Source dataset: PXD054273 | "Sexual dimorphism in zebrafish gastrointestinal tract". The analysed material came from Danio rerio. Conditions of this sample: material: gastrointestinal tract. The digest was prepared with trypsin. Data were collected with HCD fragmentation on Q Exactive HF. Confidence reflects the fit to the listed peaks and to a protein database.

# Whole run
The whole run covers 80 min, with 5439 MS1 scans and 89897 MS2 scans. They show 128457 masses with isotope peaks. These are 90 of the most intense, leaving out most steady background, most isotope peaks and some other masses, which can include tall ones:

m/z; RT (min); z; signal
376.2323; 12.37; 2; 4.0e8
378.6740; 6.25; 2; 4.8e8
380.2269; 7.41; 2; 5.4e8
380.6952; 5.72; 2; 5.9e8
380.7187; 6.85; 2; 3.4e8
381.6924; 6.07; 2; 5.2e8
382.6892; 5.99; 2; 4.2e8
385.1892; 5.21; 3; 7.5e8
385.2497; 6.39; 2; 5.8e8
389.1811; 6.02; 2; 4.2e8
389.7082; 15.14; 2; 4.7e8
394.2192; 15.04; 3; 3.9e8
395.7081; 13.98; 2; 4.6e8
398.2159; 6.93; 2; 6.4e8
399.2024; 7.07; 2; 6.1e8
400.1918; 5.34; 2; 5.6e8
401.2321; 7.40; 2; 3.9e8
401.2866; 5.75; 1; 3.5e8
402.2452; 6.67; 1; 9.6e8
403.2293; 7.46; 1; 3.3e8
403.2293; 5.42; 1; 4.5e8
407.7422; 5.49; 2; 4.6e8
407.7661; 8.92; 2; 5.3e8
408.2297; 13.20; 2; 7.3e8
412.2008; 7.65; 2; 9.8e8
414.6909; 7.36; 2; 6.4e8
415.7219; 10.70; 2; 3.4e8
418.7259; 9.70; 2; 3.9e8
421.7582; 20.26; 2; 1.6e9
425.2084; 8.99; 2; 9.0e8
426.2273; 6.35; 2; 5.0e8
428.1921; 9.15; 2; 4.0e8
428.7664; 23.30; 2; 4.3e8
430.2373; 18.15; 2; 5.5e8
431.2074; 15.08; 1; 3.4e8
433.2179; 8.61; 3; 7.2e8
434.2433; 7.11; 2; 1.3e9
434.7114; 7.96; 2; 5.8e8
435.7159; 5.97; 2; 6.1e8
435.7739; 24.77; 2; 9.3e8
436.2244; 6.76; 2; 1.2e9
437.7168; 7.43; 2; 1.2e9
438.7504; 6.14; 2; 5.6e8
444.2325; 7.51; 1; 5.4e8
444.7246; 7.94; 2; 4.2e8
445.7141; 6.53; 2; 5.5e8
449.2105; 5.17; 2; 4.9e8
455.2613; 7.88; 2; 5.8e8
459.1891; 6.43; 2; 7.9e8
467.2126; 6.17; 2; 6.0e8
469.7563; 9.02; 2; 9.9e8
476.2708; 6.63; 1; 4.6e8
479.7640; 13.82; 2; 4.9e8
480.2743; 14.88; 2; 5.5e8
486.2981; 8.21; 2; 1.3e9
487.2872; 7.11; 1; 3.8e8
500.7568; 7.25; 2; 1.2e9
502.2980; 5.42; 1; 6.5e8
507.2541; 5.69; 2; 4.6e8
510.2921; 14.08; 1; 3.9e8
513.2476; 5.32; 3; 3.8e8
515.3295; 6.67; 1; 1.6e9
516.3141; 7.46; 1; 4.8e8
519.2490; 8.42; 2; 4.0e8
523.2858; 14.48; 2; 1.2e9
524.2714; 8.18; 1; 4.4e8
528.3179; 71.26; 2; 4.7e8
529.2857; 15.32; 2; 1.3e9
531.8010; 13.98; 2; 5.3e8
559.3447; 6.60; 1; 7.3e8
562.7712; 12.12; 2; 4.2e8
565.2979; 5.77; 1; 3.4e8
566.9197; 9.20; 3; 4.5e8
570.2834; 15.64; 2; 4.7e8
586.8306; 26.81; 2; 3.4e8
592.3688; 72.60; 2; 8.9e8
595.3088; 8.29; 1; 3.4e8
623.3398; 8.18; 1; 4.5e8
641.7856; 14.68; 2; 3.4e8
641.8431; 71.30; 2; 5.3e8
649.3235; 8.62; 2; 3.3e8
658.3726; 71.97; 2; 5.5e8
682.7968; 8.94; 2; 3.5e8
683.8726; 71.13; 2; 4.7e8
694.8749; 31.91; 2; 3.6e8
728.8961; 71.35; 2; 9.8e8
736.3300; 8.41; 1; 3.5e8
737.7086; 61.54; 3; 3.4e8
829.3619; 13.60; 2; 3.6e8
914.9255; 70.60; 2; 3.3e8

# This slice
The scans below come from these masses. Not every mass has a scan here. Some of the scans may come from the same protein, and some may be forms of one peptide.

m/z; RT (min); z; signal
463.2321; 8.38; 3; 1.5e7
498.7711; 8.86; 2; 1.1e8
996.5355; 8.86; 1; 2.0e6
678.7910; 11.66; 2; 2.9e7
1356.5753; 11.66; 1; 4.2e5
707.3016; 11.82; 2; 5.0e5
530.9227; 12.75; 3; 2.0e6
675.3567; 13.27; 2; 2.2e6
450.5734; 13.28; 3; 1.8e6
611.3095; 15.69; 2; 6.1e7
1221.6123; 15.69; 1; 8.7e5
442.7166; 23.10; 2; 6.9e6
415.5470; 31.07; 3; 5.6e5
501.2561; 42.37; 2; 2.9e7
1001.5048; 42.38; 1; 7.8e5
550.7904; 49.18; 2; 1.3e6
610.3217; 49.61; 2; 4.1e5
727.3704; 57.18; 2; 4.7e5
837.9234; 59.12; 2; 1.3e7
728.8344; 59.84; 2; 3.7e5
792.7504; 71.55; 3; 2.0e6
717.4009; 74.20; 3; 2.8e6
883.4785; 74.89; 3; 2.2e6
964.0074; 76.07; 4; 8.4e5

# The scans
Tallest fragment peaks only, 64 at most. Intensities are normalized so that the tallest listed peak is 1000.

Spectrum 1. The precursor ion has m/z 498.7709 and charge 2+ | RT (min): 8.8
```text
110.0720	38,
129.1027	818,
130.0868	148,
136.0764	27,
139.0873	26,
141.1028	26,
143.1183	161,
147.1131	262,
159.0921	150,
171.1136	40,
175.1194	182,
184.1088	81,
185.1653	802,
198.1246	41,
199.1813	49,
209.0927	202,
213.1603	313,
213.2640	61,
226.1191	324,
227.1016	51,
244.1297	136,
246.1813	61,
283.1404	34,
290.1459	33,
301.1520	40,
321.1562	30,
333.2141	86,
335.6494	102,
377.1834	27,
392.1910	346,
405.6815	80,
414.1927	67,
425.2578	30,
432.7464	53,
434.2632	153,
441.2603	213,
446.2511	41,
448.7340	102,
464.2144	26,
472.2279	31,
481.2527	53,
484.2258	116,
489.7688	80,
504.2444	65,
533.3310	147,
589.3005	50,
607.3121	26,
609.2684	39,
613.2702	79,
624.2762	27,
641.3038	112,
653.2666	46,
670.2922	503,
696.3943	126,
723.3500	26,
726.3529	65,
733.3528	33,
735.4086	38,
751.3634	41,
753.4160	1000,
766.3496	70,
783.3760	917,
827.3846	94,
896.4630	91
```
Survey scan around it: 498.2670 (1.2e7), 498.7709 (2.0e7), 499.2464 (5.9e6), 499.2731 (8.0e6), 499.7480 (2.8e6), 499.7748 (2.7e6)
Assigned peaks:
y1 +K: 147.11
y2 +V: 246.18
y3 +S: 333.21
y4 +T: 434.26
y5 +V: 533.33
y6 +Y: 696.39
y7 +G: 753.42
y8(2+) +K: 441.26
b2 +DK: 244.13
b3 +G: 301.15
b4 +Y: 464.21
b7 +VTS: 751.36
y1-H2O: 129.10
y1-NH3: 130.09
y7-H2O: 735.41
y8-NH3(2+): 432.75
b2-H2O: 226.12
b2-NH3: 227.10
b3-H2O: 283.14
b7-H2O: 733.35
parent-H2O(2+): 489.77
imm Y: 136.08
Putative peptide: DKGYVTSVK
Match probability: 99%
From: Cathepsin S, ortholog 2, tandem duplicate 2 isoform X1 (ctss2.2, A0A8M3ATF0)

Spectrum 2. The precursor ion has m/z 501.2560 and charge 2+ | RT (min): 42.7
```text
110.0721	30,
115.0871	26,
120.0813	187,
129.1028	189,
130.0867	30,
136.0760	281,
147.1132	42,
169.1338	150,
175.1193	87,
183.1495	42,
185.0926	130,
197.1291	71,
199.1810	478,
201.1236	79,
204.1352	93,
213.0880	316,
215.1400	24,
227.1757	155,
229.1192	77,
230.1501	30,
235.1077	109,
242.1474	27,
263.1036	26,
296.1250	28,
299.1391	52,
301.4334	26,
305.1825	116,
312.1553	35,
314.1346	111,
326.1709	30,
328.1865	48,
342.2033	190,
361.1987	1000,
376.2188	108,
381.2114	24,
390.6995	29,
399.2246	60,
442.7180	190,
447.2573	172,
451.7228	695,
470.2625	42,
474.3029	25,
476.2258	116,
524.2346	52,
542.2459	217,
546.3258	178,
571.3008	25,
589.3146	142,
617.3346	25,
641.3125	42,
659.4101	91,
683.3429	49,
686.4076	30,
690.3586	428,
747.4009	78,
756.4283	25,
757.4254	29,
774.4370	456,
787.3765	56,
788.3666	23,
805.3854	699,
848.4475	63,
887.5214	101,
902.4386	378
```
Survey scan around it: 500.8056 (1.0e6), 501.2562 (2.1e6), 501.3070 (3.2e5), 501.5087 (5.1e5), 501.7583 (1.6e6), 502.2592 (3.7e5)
Assigned peaks:
y1 +R: 175.12
y2 +W: 361.20
y3 +D: 476.23
y4 +L: 589.31
y5 +T: 690.36
y6 +D: 805.39
y7 +P: 902.44
y7(2+): 451.72
b2 +VP: 197.13
b3 +D: 312.16
b6 +TLD: 641.31
y4-H2O: 571.30
y6-H2O: 787.38
y6-NH3: 788.37
y7-H2O(2+): 442.72
a2: 169.13
internal PD-CO: 185.09
internal LD-CO: 201.12
internal PD: 213.09
internal TL: 215.14
internal LD: 229.12
internal PDT-H2O: 296.13
internal PDT: 314.13
internal PDTLD: 542.25
Putative peptide: VPDTLDWR
Match probability: 99%
From: Cathepsin S, ortholog 2, tandem duplicate 2 isoform X1 (ctss2.2, A0A8M3ATF0)

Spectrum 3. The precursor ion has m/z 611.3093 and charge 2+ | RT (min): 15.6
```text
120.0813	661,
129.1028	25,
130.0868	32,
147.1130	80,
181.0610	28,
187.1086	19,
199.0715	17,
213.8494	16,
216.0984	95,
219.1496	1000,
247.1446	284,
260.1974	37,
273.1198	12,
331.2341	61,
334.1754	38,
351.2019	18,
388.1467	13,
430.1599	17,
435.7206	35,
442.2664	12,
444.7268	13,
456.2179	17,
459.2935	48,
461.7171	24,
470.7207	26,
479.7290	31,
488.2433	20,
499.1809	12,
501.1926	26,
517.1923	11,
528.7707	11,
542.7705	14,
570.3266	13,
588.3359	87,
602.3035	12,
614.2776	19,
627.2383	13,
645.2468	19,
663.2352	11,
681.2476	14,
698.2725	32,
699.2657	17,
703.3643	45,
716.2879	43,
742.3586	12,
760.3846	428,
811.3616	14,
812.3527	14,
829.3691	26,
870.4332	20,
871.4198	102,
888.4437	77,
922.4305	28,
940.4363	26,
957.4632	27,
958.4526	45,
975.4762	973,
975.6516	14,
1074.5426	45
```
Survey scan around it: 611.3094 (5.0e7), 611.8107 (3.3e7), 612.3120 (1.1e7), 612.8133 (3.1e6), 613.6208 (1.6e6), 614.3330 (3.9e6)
Assigned peaks:
y1 +K: 147.11
y2 +L: 260.20
y3 +A: 331.23
y4 +Q: 459.29
y5 +E: 588.34
y6 +D: 703.36
y7 +G: 760.38
y8 +Q: 888.44
y8(2+): 444.73
y9 +S: 975.48
y9(2+): 488.24
y10 +V: 1074.54
b2 +FV: 247.14
b3 +S: 334.18
y1-H2O: 129.10
y1-NH3: 130.09
y4-NH3: 442.27
y5-H2O: 570.33
y8-H2O: 870.43
y8-NH3: 871.42
y8-H2O(2+): 435.72
y9-H2O: 957.46
y9-NH3: 958.45
y9-NH3(2+): 479.73
y10-H2O(2+): 528.77
a2: 219.15
parent-H2O(2+): 602.30
internal VS: 187.11
internal SQ: 216.10
internal SQG: 273.12
internal SQGD: 388.15
internal QGDE: 430.16
imm F: 120.08
Putative peptide: FVSQGDEQALK
Match probability: 99%
From: Cathepsin S, ortholog 2, tandem duplicate 2 isoform X1 (ctss2.2, A0A8M3ATF0)

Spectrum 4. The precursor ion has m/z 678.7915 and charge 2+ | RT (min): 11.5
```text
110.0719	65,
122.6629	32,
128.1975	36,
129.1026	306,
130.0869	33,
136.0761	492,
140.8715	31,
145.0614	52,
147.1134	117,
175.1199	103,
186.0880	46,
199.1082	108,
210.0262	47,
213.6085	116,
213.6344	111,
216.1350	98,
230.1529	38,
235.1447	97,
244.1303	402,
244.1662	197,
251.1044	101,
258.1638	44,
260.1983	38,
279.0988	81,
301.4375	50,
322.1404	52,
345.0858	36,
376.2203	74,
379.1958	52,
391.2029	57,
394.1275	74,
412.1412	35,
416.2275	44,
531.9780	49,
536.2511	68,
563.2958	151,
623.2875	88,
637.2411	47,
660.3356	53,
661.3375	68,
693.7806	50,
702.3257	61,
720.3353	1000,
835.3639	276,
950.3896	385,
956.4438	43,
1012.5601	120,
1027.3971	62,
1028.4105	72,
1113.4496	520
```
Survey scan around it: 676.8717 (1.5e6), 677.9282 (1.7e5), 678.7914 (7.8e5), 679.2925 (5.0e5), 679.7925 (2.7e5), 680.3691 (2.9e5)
Assigned peaks:
y1 +K: 147.11
y3 +TQ: 376.22
y4 +C[Carbamidomethyl]: 536.25
y5 +S: 623.29
y6 +P: 720.34
y7 +D: 835.36
y8 +D: 950.39
y9 +Y: 1113.45
b2 +SG: 145.06
b3 +V: 244.13
b6 +YDD: 637.24
y1-H2O: 129.10
y1-NH3: 130.09
y6-H2O: 702.33
a3: 216.14
internal YD-CO: 251.10
internal YD: 279.10
internal YDD: 394.13
imm Y: 136.08
Putative peptide: SGVYDDPSC[Carbamidomethyl]TQK
Match probability: 99%
From: Cathepsin S, ortholog 2, tandem duplicate 2 isoform X1 (ctss2.2, A0A8M3ATF0)

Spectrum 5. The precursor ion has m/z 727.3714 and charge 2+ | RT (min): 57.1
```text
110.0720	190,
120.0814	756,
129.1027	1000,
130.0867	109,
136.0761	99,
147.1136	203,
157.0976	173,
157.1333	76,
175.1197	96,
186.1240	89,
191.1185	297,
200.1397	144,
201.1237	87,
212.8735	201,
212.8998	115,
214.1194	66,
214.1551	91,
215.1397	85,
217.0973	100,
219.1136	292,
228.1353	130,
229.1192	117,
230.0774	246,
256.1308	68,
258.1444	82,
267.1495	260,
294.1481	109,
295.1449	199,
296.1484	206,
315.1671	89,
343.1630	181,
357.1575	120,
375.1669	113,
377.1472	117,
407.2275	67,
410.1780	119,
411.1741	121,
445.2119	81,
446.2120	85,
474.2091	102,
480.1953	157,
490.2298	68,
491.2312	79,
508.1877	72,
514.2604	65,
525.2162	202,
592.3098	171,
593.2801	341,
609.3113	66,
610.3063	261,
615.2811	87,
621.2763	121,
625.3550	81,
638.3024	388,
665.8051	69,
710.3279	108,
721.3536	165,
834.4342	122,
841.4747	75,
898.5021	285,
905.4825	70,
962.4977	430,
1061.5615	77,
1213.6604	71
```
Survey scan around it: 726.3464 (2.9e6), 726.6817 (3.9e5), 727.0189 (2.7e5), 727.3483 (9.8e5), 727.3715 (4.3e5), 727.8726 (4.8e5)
Assigned peaks:
y1 +K: 147.11
y2 +M[Oxidation]: 294.15
y3 +L: 407.23
y5 +GQ: 592.31
y6 +E: 721.35
y7 +L: 834.43
y8 +A: 905.48
y9 +G: 962.50
y10 +V: 1061.56
b2 +AF: 219.11
y1-H2O: 129.10
y1-NH3: 130.09
y8-CH4SO: 841.47
y9-CH4SO: 898.50
y12-H2O(2+): 609.31
b4-H2O: 375.17
a2: 191.12
internal VGA: 228.14
internal SVGA: 315.17
imm F: 120.08
Putative peptide: AFSSVGALEGQLM[Oxidation]K
Match probability: 99%
From: Cathepsin S, ortholog 2, tandem duplicate 2 isoform X1 (ctss2.2, A0A8M3ATF0)

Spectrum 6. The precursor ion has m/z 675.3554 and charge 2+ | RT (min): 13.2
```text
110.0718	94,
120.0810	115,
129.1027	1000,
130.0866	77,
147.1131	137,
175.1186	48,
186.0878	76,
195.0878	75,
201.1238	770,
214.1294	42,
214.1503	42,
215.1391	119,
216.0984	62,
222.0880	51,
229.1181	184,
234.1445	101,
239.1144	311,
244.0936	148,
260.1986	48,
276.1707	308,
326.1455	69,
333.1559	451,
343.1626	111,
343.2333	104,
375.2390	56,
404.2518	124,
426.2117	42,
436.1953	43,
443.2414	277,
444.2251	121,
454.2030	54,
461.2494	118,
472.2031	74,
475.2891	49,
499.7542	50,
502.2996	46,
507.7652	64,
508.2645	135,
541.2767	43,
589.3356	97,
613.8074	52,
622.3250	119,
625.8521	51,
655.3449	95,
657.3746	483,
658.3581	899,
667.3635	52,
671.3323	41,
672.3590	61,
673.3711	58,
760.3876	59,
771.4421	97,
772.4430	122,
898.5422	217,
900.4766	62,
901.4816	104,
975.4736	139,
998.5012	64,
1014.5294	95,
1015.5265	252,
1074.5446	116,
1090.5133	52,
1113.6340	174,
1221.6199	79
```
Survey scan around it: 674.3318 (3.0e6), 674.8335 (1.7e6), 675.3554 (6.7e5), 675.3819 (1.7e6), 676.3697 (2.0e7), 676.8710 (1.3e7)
Compared with scan 3, this peptide measures about 128.09 Da heavier. Recurring here: scan 3's y1, y2, y7, y9 and y10. Shifted by that mass: that scan's b2 to 375.24 (b3 here).
Assigned peaks:
y1 +K: 147.11
y2 +L: 260.20
y7: 760.39
y9 +SQ: 975.47
y10 +V: 1074.54
y11 +F: 1221.62
b2 +KF: 276.17
b3 +V: 375.24
b10: 1090.51
y1-H2O: 129.10
y1-NH3: 130.09
imm F: 120.08
Putative peptide: KFVSQGDEQALK
Match probability: 85%
From: Cathepsin S, ortholog 2, tandem duplicate 2 isoform X1 (ctss2.2, A0A8M3ATF0)

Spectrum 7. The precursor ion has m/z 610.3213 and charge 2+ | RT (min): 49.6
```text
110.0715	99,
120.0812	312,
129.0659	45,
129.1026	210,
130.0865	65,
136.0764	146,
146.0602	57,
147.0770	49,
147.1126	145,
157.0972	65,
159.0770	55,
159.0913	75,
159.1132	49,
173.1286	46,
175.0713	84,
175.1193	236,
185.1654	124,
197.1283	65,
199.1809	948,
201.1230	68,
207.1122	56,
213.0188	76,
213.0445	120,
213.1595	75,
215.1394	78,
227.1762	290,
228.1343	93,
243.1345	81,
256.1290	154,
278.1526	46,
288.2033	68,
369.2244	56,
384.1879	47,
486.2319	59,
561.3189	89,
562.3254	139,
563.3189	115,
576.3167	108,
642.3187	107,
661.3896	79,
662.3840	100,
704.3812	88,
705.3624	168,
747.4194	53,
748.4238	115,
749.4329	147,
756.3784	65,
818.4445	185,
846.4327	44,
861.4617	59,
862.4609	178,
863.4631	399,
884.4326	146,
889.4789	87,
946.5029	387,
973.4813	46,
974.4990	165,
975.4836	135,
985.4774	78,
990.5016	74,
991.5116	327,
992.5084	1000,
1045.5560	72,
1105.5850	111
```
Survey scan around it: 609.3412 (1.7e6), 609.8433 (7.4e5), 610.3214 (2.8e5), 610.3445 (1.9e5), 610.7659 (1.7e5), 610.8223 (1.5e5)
Assigned peaks:
y1 +K: 147.11
y2 +M: 278.15
y5 +GQL: 576.32
y6 +E: 705.36
y7 +L: 818.44
y8 +A: 889.48
y9 +G: 946.50
b2 +SS: 175.07
y1-H2O: 129.10
y1-NH3: 130.09
b3-H2O: 256.13
b5-H2O: 384.19
a2: 147.08
Putative peptide: SSVGALEGQLMK
Match probability: 99%
From: Cathepsin S, ortholog 2, tandem duplicate 2 isoform X1 (ctss2.2, A0A8M3ATF0)

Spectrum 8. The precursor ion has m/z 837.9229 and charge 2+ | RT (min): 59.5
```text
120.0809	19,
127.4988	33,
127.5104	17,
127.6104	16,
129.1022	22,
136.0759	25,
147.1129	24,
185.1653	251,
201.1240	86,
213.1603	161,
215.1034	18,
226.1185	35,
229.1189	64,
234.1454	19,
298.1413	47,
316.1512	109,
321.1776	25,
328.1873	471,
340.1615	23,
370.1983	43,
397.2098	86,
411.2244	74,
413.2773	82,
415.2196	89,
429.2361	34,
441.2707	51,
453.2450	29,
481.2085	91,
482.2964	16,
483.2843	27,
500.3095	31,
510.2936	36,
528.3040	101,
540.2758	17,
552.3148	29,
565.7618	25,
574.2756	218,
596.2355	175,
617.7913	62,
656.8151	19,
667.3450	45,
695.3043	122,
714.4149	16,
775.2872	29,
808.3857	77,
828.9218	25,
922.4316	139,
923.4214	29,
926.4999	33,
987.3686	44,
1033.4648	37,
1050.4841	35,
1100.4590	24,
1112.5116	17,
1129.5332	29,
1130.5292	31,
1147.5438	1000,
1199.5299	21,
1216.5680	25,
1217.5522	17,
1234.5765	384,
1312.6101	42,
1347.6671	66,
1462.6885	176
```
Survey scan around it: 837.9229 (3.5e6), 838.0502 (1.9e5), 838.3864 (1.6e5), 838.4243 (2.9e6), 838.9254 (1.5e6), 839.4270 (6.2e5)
Assigned peaks:
y1 +K: 147.11
y2 +S: 234.15
y3 +S: 321.18
y4 +C[Carbamidomethyl]: 481.21
y5 +D: 596.24
y6 +V: 695.30
y7 +L: 808.39
y8 +N: 922.43
y9 +Q: 1050.48
y10 +P: 1147.54
y10(2+): 574.28
y11 +S: 1234.58
y11(2+): 617.79
y12 +L: 1347.67
y13 +D: 1462.69
b2 +LV: 213.16
b3 +D: 328.19
b4 +L: 441.27
b5 +S: 528.30
y1-H2O: 129.10
y9-NH3: 1033.46
y10-H2O: 1129.53
y10-NH3(2+): 565.76
y11-H2O: 1216.57
y11-NH3: 1217.55
b5-H2O: 510.29
a2: 185.17
a4: 413.28
a5: 500.31
parent-H2O(2+): 828.92
internal LS: 201.12
internal VD: 215.10
internal PQ: 226.12
internal DL: 229.12
internal DLS-H2O: 298.14
internal DLS: 316.15
internal PQN: 340.16
internal VDLS: 415.22
internal PQNL: 453.25
internal PQNLV: 552.31
internal PQNLVD: 667.35
y10-H2O M+1: 1130.53
Putative peptide: LVDLSPQNLVDC[Carbamidomethyl]SSK
Match probability: 99%
From: Cathepsin S, ortholog 2, tandem duplicate 2 isoform X1 (ctss2.2, A0A8M3ATF0)

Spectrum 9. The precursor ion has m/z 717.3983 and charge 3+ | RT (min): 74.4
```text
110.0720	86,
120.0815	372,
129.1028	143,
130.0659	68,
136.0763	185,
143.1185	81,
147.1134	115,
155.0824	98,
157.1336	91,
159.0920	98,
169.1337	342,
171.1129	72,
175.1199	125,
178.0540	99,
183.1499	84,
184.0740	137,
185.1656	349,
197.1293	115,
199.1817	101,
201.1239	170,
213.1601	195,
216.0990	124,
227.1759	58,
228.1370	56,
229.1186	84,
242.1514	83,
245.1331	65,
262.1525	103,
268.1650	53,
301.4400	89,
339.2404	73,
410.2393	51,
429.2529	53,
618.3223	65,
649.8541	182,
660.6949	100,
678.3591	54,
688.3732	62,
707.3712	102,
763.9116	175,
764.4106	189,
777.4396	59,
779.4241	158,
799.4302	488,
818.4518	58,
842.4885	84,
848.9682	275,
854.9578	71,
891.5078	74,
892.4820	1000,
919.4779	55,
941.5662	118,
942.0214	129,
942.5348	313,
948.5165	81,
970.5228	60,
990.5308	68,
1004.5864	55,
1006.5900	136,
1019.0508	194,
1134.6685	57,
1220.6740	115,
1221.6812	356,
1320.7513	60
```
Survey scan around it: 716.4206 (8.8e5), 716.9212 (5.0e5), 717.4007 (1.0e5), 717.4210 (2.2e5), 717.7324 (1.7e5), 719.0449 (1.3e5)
Assigned peaks:
y1 +R: 175.12
y7: 970.52
y10(2+) +ATR: 649.85
y11(2+) +D: 707.37
y12(2+) +I: 763.91
y13(2+) +A: 799.43
y14(2+) +V: 848.97
y15(2+) +S: 892.48
y16(2+) +V: 942.02
y17(2+) +P: 990.53
y17(3+): 660.69
y18(2+) +G: 1019.05
b2 +IG: 171.11
b3 +P: 268.17
a2: 143.12
imm F: 120.08
imm Y: 136.08
y12(2+) M+1: 764.41
Putative peptide: IGPVSVAIDATRPQFIFYR
Match probability: 99%
From: Cathepsin S, ortholog 2, tandem duplicate 2 isoform X1 (ctss2.2, A0A8M3ATF0)

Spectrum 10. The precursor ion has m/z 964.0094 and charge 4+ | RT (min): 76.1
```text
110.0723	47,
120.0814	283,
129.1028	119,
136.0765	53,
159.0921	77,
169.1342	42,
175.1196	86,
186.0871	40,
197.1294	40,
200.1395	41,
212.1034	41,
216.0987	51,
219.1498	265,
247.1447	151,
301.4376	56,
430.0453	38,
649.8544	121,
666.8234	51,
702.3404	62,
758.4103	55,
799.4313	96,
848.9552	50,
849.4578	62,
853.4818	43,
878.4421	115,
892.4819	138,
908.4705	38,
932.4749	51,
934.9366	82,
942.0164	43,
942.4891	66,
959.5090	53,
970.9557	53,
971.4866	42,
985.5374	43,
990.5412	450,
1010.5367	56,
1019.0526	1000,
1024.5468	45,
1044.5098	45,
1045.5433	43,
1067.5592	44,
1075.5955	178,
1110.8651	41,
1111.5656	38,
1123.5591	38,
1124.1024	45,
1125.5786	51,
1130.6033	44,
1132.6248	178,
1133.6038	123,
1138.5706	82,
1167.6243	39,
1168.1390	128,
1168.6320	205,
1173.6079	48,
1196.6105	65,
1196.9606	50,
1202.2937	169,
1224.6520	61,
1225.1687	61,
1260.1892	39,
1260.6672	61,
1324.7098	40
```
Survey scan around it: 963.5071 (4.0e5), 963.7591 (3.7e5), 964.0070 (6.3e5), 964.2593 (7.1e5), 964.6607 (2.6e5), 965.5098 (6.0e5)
Assigned peaks:
y1 +R: 175.12
y10(2+): 649.85
y13(2+) +AID: 799.43
y14(2+) +V: 848.96
y15(2+) +S: 892.48
y16(2+) +V: 942.02
y17(2+) +P: 990.54
y18(2+) +G: 1019.05
y19(2+) +I: 1075.60
y20(2+) +N: 1132.62
y21(2+) +A: 1168.14
y23(2+) +AL: 1260.19
y24(2+) +E: 1324.71
y31(3+): 1130.60
y33(3+) +SQ: 1202.29
b2 +FV: 247.14
b12(2+): 666.82
b13(2+) +A: 702.34
y18-NH3(2+): 1010.54
y20-NH3(2+): 1124.10
a2: 219.15
internal PV-CO: 169.13
internal QG: 186.09
internal PV: 197.13
internal SQ: 216.10
imm F: 120.08
imm Y: 136.08
y14(2+) M+1: 849.46
y21(2+) M+1: 1168.63
Putative peptide: FVSQGDEQALKEALANIGPVSVAIDATRPQFIFYR picked at isotope +2
Match probability: 90%
From: Cathepsin S, ortholog 2, tandem duplicate 2 isoform X1 (ctss2.2, A0A8M3ATF0)

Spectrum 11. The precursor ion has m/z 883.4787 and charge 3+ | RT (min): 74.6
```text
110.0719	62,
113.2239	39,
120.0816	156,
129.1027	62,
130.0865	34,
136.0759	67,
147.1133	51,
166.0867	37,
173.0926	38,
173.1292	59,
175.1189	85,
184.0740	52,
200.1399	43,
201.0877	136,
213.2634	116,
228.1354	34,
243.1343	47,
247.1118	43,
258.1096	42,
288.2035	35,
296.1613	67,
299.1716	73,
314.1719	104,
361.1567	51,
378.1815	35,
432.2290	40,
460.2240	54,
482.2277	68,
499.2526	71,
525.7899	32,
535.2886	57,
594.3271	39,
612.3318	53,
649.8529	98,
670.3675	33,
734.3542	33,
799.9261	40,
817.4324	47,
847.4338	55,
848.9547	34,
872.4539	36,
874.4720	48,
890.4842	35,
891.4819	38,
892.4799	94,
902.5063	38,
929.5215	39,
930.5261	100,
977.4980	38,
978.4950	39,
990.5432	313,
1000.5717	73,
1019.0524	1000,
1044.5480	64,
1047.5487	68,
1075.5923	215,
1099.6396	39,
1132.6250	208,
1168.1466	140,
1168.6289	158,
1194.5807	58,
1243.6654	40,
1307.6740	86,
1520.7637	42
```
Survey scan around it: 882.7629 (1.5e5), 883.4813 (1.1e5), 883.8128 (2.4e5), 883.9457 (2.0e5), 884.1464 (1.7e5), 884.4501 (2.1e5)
Relative to scan 9, this peptide measures about 498.24 Da heavier. Shared peaks include scan 9's y1, y10(2+), y14(2+), y15(2+), y17(2+) and y18(2+).
Assigned peaks:
y1 +R: 175.12
y10(2+): 649.85
y14(2+): 848.95
y15(2+) +S: 892.48
y17(2+) +PV: 990.54
y18(2+) +G: 1019.05
y19(2+) +I: 1075.59
y20(2+) +N: 1132.63
y21(2+) +A: 1168.15
b2 +EA: 201.09
b3 +L: 314.17
b5 +AN: 499.25
b6 +I: 612.33
b3-H2O: 296.16
b5-NH3: 482.23
b6-H2O: 594.33
a2: 173.09
internal NI-CO: 200.14
internal NI: 228.14
internal LAN: 299.17
imm F: 120.08
imm Y: 136.08
Putative peptide: EALANIGPVSVAIDATRPQFIFYR
Match probability: 90%
From: Cathepsin S, ortholog 2, tandem duplicate 2 isoform X1 (ctss2.2, A0A8M3ATF0)
Apparently also in the isolation window: VM[Oxidation]NVLM[Oxidation]SILEQVAC[Carbamidomethyl]K, 2+, precursor 883.95. Ions: y1 147.11, b2 247.11, b3 361.16, y3 378.18, b4 460.22, y6 734.35, y7 847.43, y9 1047.55, y11 1307.67

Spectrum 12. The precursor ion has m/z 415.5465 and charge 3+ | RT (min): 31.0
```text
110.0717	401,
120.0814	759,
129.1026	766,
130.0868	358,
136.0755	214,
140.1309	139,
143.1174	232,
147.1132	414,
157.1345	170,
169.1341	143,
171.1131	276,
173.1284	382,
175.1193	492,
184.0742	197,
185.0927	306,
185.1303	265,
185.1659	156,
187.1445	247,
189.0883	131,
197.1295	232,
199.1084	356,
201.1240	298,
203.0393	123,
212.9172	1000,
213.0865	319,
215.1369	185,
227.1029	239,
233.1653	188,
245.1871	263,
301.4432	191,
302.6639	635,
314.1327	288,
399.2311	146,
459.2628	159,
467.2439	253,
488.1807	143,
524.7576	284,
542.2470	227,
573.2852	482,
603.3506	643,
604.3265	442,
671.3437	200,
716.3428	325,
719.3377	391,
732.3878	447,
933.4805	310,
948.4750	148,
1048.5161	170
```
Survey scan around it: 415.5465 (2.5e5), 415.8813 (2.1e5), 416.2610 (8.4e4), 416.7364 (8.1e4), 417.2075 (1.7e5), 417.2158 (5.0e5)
Relative to scan 2, the neutral mass is about 243.12 Da heavier. Recurring here: that scan's b2. Moved by the same mass, divided by the ion's charge: scan 2's y2 to 604.33 (y4 here), y5 to 933.48 (y7 here), y6 to 1048.52 (y8 here), y7(2+) to 573.29 (y9(2+) here).
Assigned peaks:
y1 +K: 147.11
y4 +WRD: 604.33
y4(2+): 302.66
y7 +TLD: 933.48
y7(2+): 467.24
y8 +D: 1048.52
y8(2+): 524.76
y9(2+) +P: 573.29
b2 +VP: 197.13
y1-H2O: 129.10
y1-NH3: 130.09
a2: 169.13
internal PDT: 314.13
internal PDTLD: 542.25
Putative peptide: VPDTLDWRDK
Match probability: 99%
From: Cathepsin S, ortholog 2, tandem duplicate 2 isoform X1 (ctss2.2, A0A8M3ATF0)

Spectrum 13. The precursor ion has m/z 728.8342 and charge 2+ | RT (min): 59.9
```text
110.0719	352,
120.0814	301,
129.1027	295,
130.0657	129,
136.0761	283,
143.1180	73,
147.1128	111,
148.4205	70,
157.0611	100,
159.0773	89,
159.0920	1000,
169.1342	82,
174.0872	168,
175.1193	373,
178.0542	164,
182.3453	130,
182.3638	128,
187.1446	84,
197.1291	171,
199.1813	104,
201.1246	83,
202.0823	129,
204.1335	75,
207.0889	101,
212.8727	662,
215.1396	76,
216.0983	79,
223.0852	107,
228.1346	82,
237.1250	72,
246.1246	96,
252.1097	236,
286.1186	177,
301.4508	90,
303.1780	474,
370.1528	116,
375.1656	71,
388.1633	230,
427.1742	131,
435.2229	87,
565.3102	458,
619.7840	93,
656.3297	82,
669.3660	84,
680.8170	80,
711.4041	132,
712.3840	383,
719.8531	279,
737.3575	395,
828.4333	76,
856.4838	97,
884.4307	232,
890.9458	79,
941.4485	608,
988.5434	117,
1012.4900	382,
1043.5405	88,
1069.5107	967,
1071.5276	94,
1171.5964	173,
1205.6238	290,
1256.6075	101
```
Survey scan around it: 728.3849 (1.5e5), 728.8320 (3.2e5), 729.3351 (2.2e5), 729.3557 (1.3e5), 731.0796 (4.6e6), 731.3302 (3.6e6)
Assigned peaks:
y1 +R: 175.12
y5: 565.31
y7 +GD: 737.36
y8 +F: 884.43
y9 +G: 941.45
y10 +A: 1012.49
y11 +G: 1069.51
b2 +NS: 202.08
b3 +W: 388.16
y12-NH3(2+): 619.78
b3-H2O: 370.15
b4-H2O: 427.17
a2: 174.09
imm F: 120.08
imm Y: 136.08
imm W: 159.09
Putative peptide: NSWGAGFGDGGYIR
Match probability: 99%
From: Cathepsin S, ortholog 2, tandem duplicate 2 isoform X1 (ctss2.2, A0A8M3ATF0)

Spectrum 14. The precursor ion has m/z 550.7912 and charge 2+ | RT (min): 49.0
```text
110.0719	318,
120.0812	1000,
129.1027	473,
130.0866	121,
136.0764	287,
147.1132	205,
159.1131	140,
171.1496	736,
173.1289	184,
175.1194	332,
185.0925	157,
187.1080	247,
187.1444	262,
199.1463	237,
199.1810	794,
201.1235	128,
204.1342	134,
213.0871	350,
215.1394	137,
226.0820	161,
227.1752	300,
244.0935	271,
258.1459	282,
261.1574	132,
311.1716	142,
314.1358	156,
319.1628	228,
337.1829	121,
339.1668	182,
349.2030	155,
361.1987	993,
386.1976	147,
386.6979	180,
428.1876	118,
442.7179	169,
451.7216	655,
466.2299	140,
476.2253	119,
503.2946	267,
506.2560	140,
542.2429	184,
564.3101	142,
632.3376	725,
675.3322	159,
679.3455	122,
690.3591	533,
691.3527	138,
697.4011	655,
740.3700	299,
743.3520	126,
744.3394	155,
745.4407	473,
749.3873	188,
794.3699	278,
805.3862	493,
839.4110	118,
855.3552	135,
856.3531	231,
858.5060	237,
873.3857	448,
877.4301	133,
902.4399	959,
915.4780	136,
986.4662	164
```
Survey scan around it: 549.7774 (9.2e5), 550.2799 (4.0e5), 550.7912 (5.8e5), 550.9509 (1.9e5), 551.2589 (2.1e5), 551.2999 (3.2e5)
Relative to scan 2, this peptide measures about 99.07 Da heavier. Recurring here: that scan's y1, y2, y3, y5, y6, y7 and y7(2+).
Assigned peaks:
y1 +R: 175.12
y2 +W: 361.20
y3 +D: 476.23
y5 +TL: 690.36
y6 +D: 805.39
y7 +P: 902.44
y7(2+): 451.72
b2 +VV: 199.15
y7-H2O(2+): 442.72
a2: 171.15
internal PDT: 314.14
internal PDTLD: 542.24
Putative peptide: VVPDTLDWR
Match probability: 99%
From: Cathepsin S, ortholog 2, tandem duplicate 2 isoform X1 (ctss2.2, A0A8M3ATF0)

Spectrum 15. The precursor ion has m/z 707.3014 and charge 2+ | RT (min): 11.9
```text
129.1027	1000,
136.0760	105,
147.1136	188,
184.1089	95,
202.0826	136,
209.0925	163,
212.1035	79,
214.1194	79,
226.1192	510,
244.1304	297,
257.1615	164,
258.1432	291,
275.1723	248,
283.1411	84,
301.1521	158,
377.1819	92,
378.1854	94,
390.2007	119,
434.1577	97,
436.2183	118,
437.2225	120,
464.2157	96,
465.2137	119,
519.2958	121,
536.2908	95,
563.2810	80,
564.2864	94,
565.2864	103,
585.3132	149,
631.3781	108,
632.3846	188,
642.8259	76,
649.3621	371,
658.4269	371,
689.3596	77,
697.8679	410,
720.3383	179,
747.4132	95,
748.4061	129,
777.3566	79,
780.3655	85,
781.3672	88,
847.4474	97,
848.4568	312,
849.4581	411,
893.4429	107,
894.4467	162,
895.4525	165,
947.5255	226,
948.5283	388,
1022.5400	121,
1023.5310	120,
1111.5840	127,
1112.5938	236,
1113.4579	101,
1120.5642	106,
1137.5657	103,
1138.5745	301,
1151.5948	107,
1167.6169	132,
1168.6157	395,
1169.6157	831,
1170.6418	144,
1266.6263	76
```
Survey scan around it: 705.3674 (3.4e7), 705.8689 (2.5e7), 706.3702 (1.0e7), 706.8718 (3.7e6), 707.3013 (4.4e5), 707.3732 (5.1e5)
Assigned peaks:
y1 +K: 147.11
y2 +Q: 275.17
y6: 720.34
y9 +YDD: 1113.46
b2 +[Carbamidomethyl]-SG: 202.08
b3 +V: 301.15
b4 +Y: 464.22
y1-H2O: 129.10
y2-H2O: 257.16
y2-NH3: 258.14
b3-H2O: 283.14
a4: 436.22
imm Y: 136.08
Putative peptide: [Carbamidomethyl]-SGVYDDPSC[Carbamidomethyl]TQK
Match probability: 30%
From: Cathepsin S, ortholog 2, tandem duplicate 2 isoform X1 (ctss2.2, A0A8M3ATF0), if the peptide is right

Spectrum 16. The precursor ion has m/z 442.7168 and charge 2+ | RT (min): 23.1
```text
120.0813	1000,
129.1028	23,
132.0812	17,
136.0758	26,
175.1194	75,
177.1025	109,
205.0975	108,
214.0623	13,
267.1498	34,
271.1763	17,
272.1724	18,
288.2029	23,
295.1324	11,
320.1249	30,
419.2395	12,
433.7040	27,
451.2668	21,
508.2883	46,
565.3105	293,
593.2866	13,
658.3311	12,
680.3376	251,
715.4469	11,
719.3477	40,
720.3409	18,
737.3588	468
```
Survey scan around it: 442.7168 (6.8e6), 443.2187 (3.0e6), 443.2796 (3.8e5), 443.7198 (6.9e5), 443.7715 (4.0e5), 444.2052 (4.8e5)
Compared with scan 13, this peptide measures about 572.23 Da lighter. The peaks in common include that scan's y1, y5 and y7.
Assigned peaks:
y1 +R: 175.12
y2 +I: 288.20
y3 +Y: 451.27
y4 +G: 508.29
y5 +G: 565.31
y6 +D: 680.34
y7 +G: 737.36
b2 +FG: 205.10
b3 +D: 320.12
y2-NH3: 271.18
y7-H2O: 719.35
a2: 177.10
imm F: 120.08
imm Y: 136.08
Putative peptide: FGDGGYIR
Match probability: 99%
From: Cathepsin S, ortholog 2, tandem duplicate 2 isoform X1 (ctss2.2, A0A8M3ATF0)

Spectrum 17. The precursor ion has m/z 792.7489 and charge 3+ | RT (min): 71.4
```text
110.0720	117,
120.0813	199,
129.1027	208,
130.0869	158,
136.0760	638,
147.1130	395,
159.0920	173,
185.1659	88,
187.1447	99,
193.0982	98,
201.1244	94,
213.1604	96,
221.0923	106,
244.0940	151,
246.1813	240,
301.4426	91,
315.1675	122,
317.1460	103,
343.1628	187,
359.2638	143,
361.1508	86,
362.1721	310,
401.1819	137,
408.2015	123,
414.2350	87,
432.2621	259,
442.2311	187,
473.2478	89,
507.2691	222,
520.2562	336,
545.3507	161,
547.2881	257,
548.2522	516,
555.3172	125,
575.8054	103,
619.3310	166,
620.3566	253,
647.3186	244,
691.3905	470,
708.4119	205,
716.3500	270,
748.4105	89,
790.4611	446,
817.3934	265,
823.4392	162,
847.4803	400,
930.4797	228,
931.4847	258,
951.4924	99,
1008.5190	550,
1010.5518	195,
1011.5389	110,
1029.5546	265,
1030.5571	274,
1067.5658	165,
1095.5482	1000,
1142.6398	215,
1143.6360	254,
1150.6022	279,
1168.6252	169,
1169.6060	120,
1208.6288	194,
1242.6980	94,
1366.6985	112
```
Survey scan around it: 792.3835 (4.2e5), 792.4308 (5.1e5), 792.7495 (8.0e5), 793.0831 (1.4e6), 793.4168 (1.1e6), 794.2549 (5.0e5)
Assigned peaks:
y1 +K: 147.11
y2 +V: 246.18
y3 +L: 359.26
y4 +W: 545.35
y5 +Y: 708.41
y6 +D: 823.44
y7 +Q: 951.49
y8 +G: 1008.52
y9 +S: 1095.55
y10 +L: 1208.63
y12 +GT: 1366.70
b4: 408.20
b5 +V: 507.27
b6 +L: 620.36
b7 +A: 691.39
b8 +V: 790.46
b9 +G: 847.48
b10 +Y: 1010.55
b11 +G: 1067.57
b12 +T: 1168.63
y1-H2O: 129.10
y1-NH3: 130.09
b12-H2O: 1150.60
b12-H2O(2+): 575.81
internal VL-CO: 185.17
internal GY-CO: 193.10
internal LS: 201.12
internal VL: 213.16
internal GY: 221.09
internal QD: 244.09
imm H: 110.07
imm Y: 136.08
imm W: 159.09
Putative peptide: VNHGVLAVGYGTLSGQDYWLVK
Match probability: 99%
From: Cathepsin S, ortholog 2, tandem duplicate 2 isoform X1 (ctss2.2, A0A8M3ATF0)

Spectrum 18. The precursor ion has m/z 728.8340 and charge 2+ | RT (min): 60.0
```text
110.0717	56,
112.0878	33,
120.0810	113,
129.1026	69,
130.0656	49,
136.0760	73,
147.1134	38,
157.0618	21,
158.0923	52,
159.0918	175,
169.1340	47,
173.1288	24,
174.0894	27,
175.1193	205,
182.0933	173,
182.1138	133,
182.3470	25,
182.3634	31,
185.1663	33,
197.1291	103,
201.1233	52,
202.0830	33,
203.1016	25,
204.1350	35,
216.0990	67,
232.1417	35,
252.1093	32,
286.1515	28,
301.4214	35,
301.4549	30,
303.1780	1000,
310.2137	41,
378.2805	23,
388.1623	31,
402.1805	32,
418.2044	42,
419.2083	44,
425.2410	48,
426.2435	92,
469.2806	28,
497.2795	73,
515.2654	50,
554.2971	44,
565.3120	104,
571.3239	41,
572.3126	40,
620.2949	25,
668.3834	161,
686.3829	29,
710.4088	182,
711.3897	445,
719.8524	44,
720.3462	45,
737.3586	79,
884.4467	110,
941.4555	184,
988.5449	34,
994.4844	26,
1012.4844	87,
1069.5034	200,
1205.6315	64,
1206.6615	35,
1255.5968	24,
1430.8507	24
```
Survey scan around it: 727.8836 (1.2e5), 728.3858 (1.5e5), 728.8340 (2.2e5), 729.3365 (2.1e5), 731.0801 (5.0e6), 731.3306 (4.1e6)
Same precursor as scan 13 and at about the same time. Recurring here: scan 13's b2, b3, y1, y5, y7, y9, y10 and y11.
Assigned peaks:
y1 +R: 175.12
y5: 565.31
y7 +GD: 737.36
y9 +GF: 941.46
y10 +A: 1012.48
y11 +G: 1069.50
y12 +W: 1255.60
b2 +NS: 202.08
b3 +W: 388.16
y1-NH3: 158.09
y10-H2O: 994.48
a2: 174.09
internal SWGA: 402.18
imm R-NH3: 112.09
imm F: 120.08
imm Y: 136.08
imm W: 159.09
Putative peptide: NSWGAGFGDGGYIR
Match probability: 99%
From: Cathepsin S, ortholog 2, tandem duplicate 2 isoform X1 (ctss2.2, A0A8M3ATF0)

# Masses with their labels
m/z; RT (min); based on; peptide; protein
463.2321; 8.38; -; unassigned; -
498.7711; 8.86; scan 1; DKGYVTSVK; ctss2.2
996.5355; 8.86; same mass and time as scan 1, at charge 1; DKGYVTSVK; ctss2.2
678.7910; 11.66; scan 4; SGVYDDPSC[Carbamidomethyl]TQK; ctss2.2
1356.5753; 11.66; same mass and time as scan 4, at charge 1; SGVYDDPSC[Carbamidomethyl]TQK; ctss2.2
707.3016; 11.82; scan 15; [Carbamidomethyl]-SGVYDDPSC[Carbamidomethyl]TQK (only a guess); ctss2.2, if the peptide is right
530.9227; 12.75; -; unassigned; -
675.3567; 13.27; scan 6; KFVSQGDEQALK; ctss2.2
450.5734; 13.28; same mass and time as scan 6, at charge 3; KFVSQGDEQALK; ctss2.2
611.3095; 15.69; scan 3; FVSQGDEQALK; ctss2.2
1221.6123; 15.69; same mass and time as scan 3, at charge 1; FVSQGDEQALK; ctss2.2
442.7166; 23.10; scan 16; FGDGGYIR; ctss2.2
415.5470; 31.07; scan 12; VPDTLDWRDK; ctss2.2
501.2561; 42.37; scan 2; VPDTLDWR; ctss2.2
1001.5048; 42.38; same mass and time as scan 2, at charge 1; VPDTLDWR; ctss2.2
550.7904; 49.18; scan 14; VVPDTLDWR; ctss2.2
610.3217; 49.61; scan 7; SSVGALEGQLMK; ctss2.2
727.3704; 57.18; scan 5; AFSSVGALEGQLM[Oxidation]K; ctss2.2
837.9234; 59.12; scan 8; LVDLSPQNLVDC[Carbamidomethyl]SSK; ctss2.2
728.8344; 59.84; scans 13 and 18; NSWGAGFGDGGYIR; ctss2.2
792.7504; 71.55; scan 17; VNHGVLAVGYGTLSGQDYWLVK; ctss2.2
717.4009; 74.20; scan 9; IGPVSVAIDATRPQFIFYR; ctss2.2
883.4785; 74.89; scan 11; EALANIGPVSVAIDATRPQFIFYR; ctss2.2
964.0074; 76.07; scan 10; FVSQGDEQALKEALANIGPVSVAIDATRPQFIFYR picked at isotope +2; ctss2.2

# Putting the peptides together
- Scans 1, 2, 3, 4, 5, 6, 7, 8, 9, 10, 11, 12, 13, 14, 16, 17 and 18: 16 peptides of Cathepsin S, ortholog 2, tandem duplicate 2 isoform X1 (ctss2.2, A0A8M3ATF0). These scans cover residues 121-138, 148-161, 166-180 and 234-317 of its 337 residues. Scan 15 may belong here too.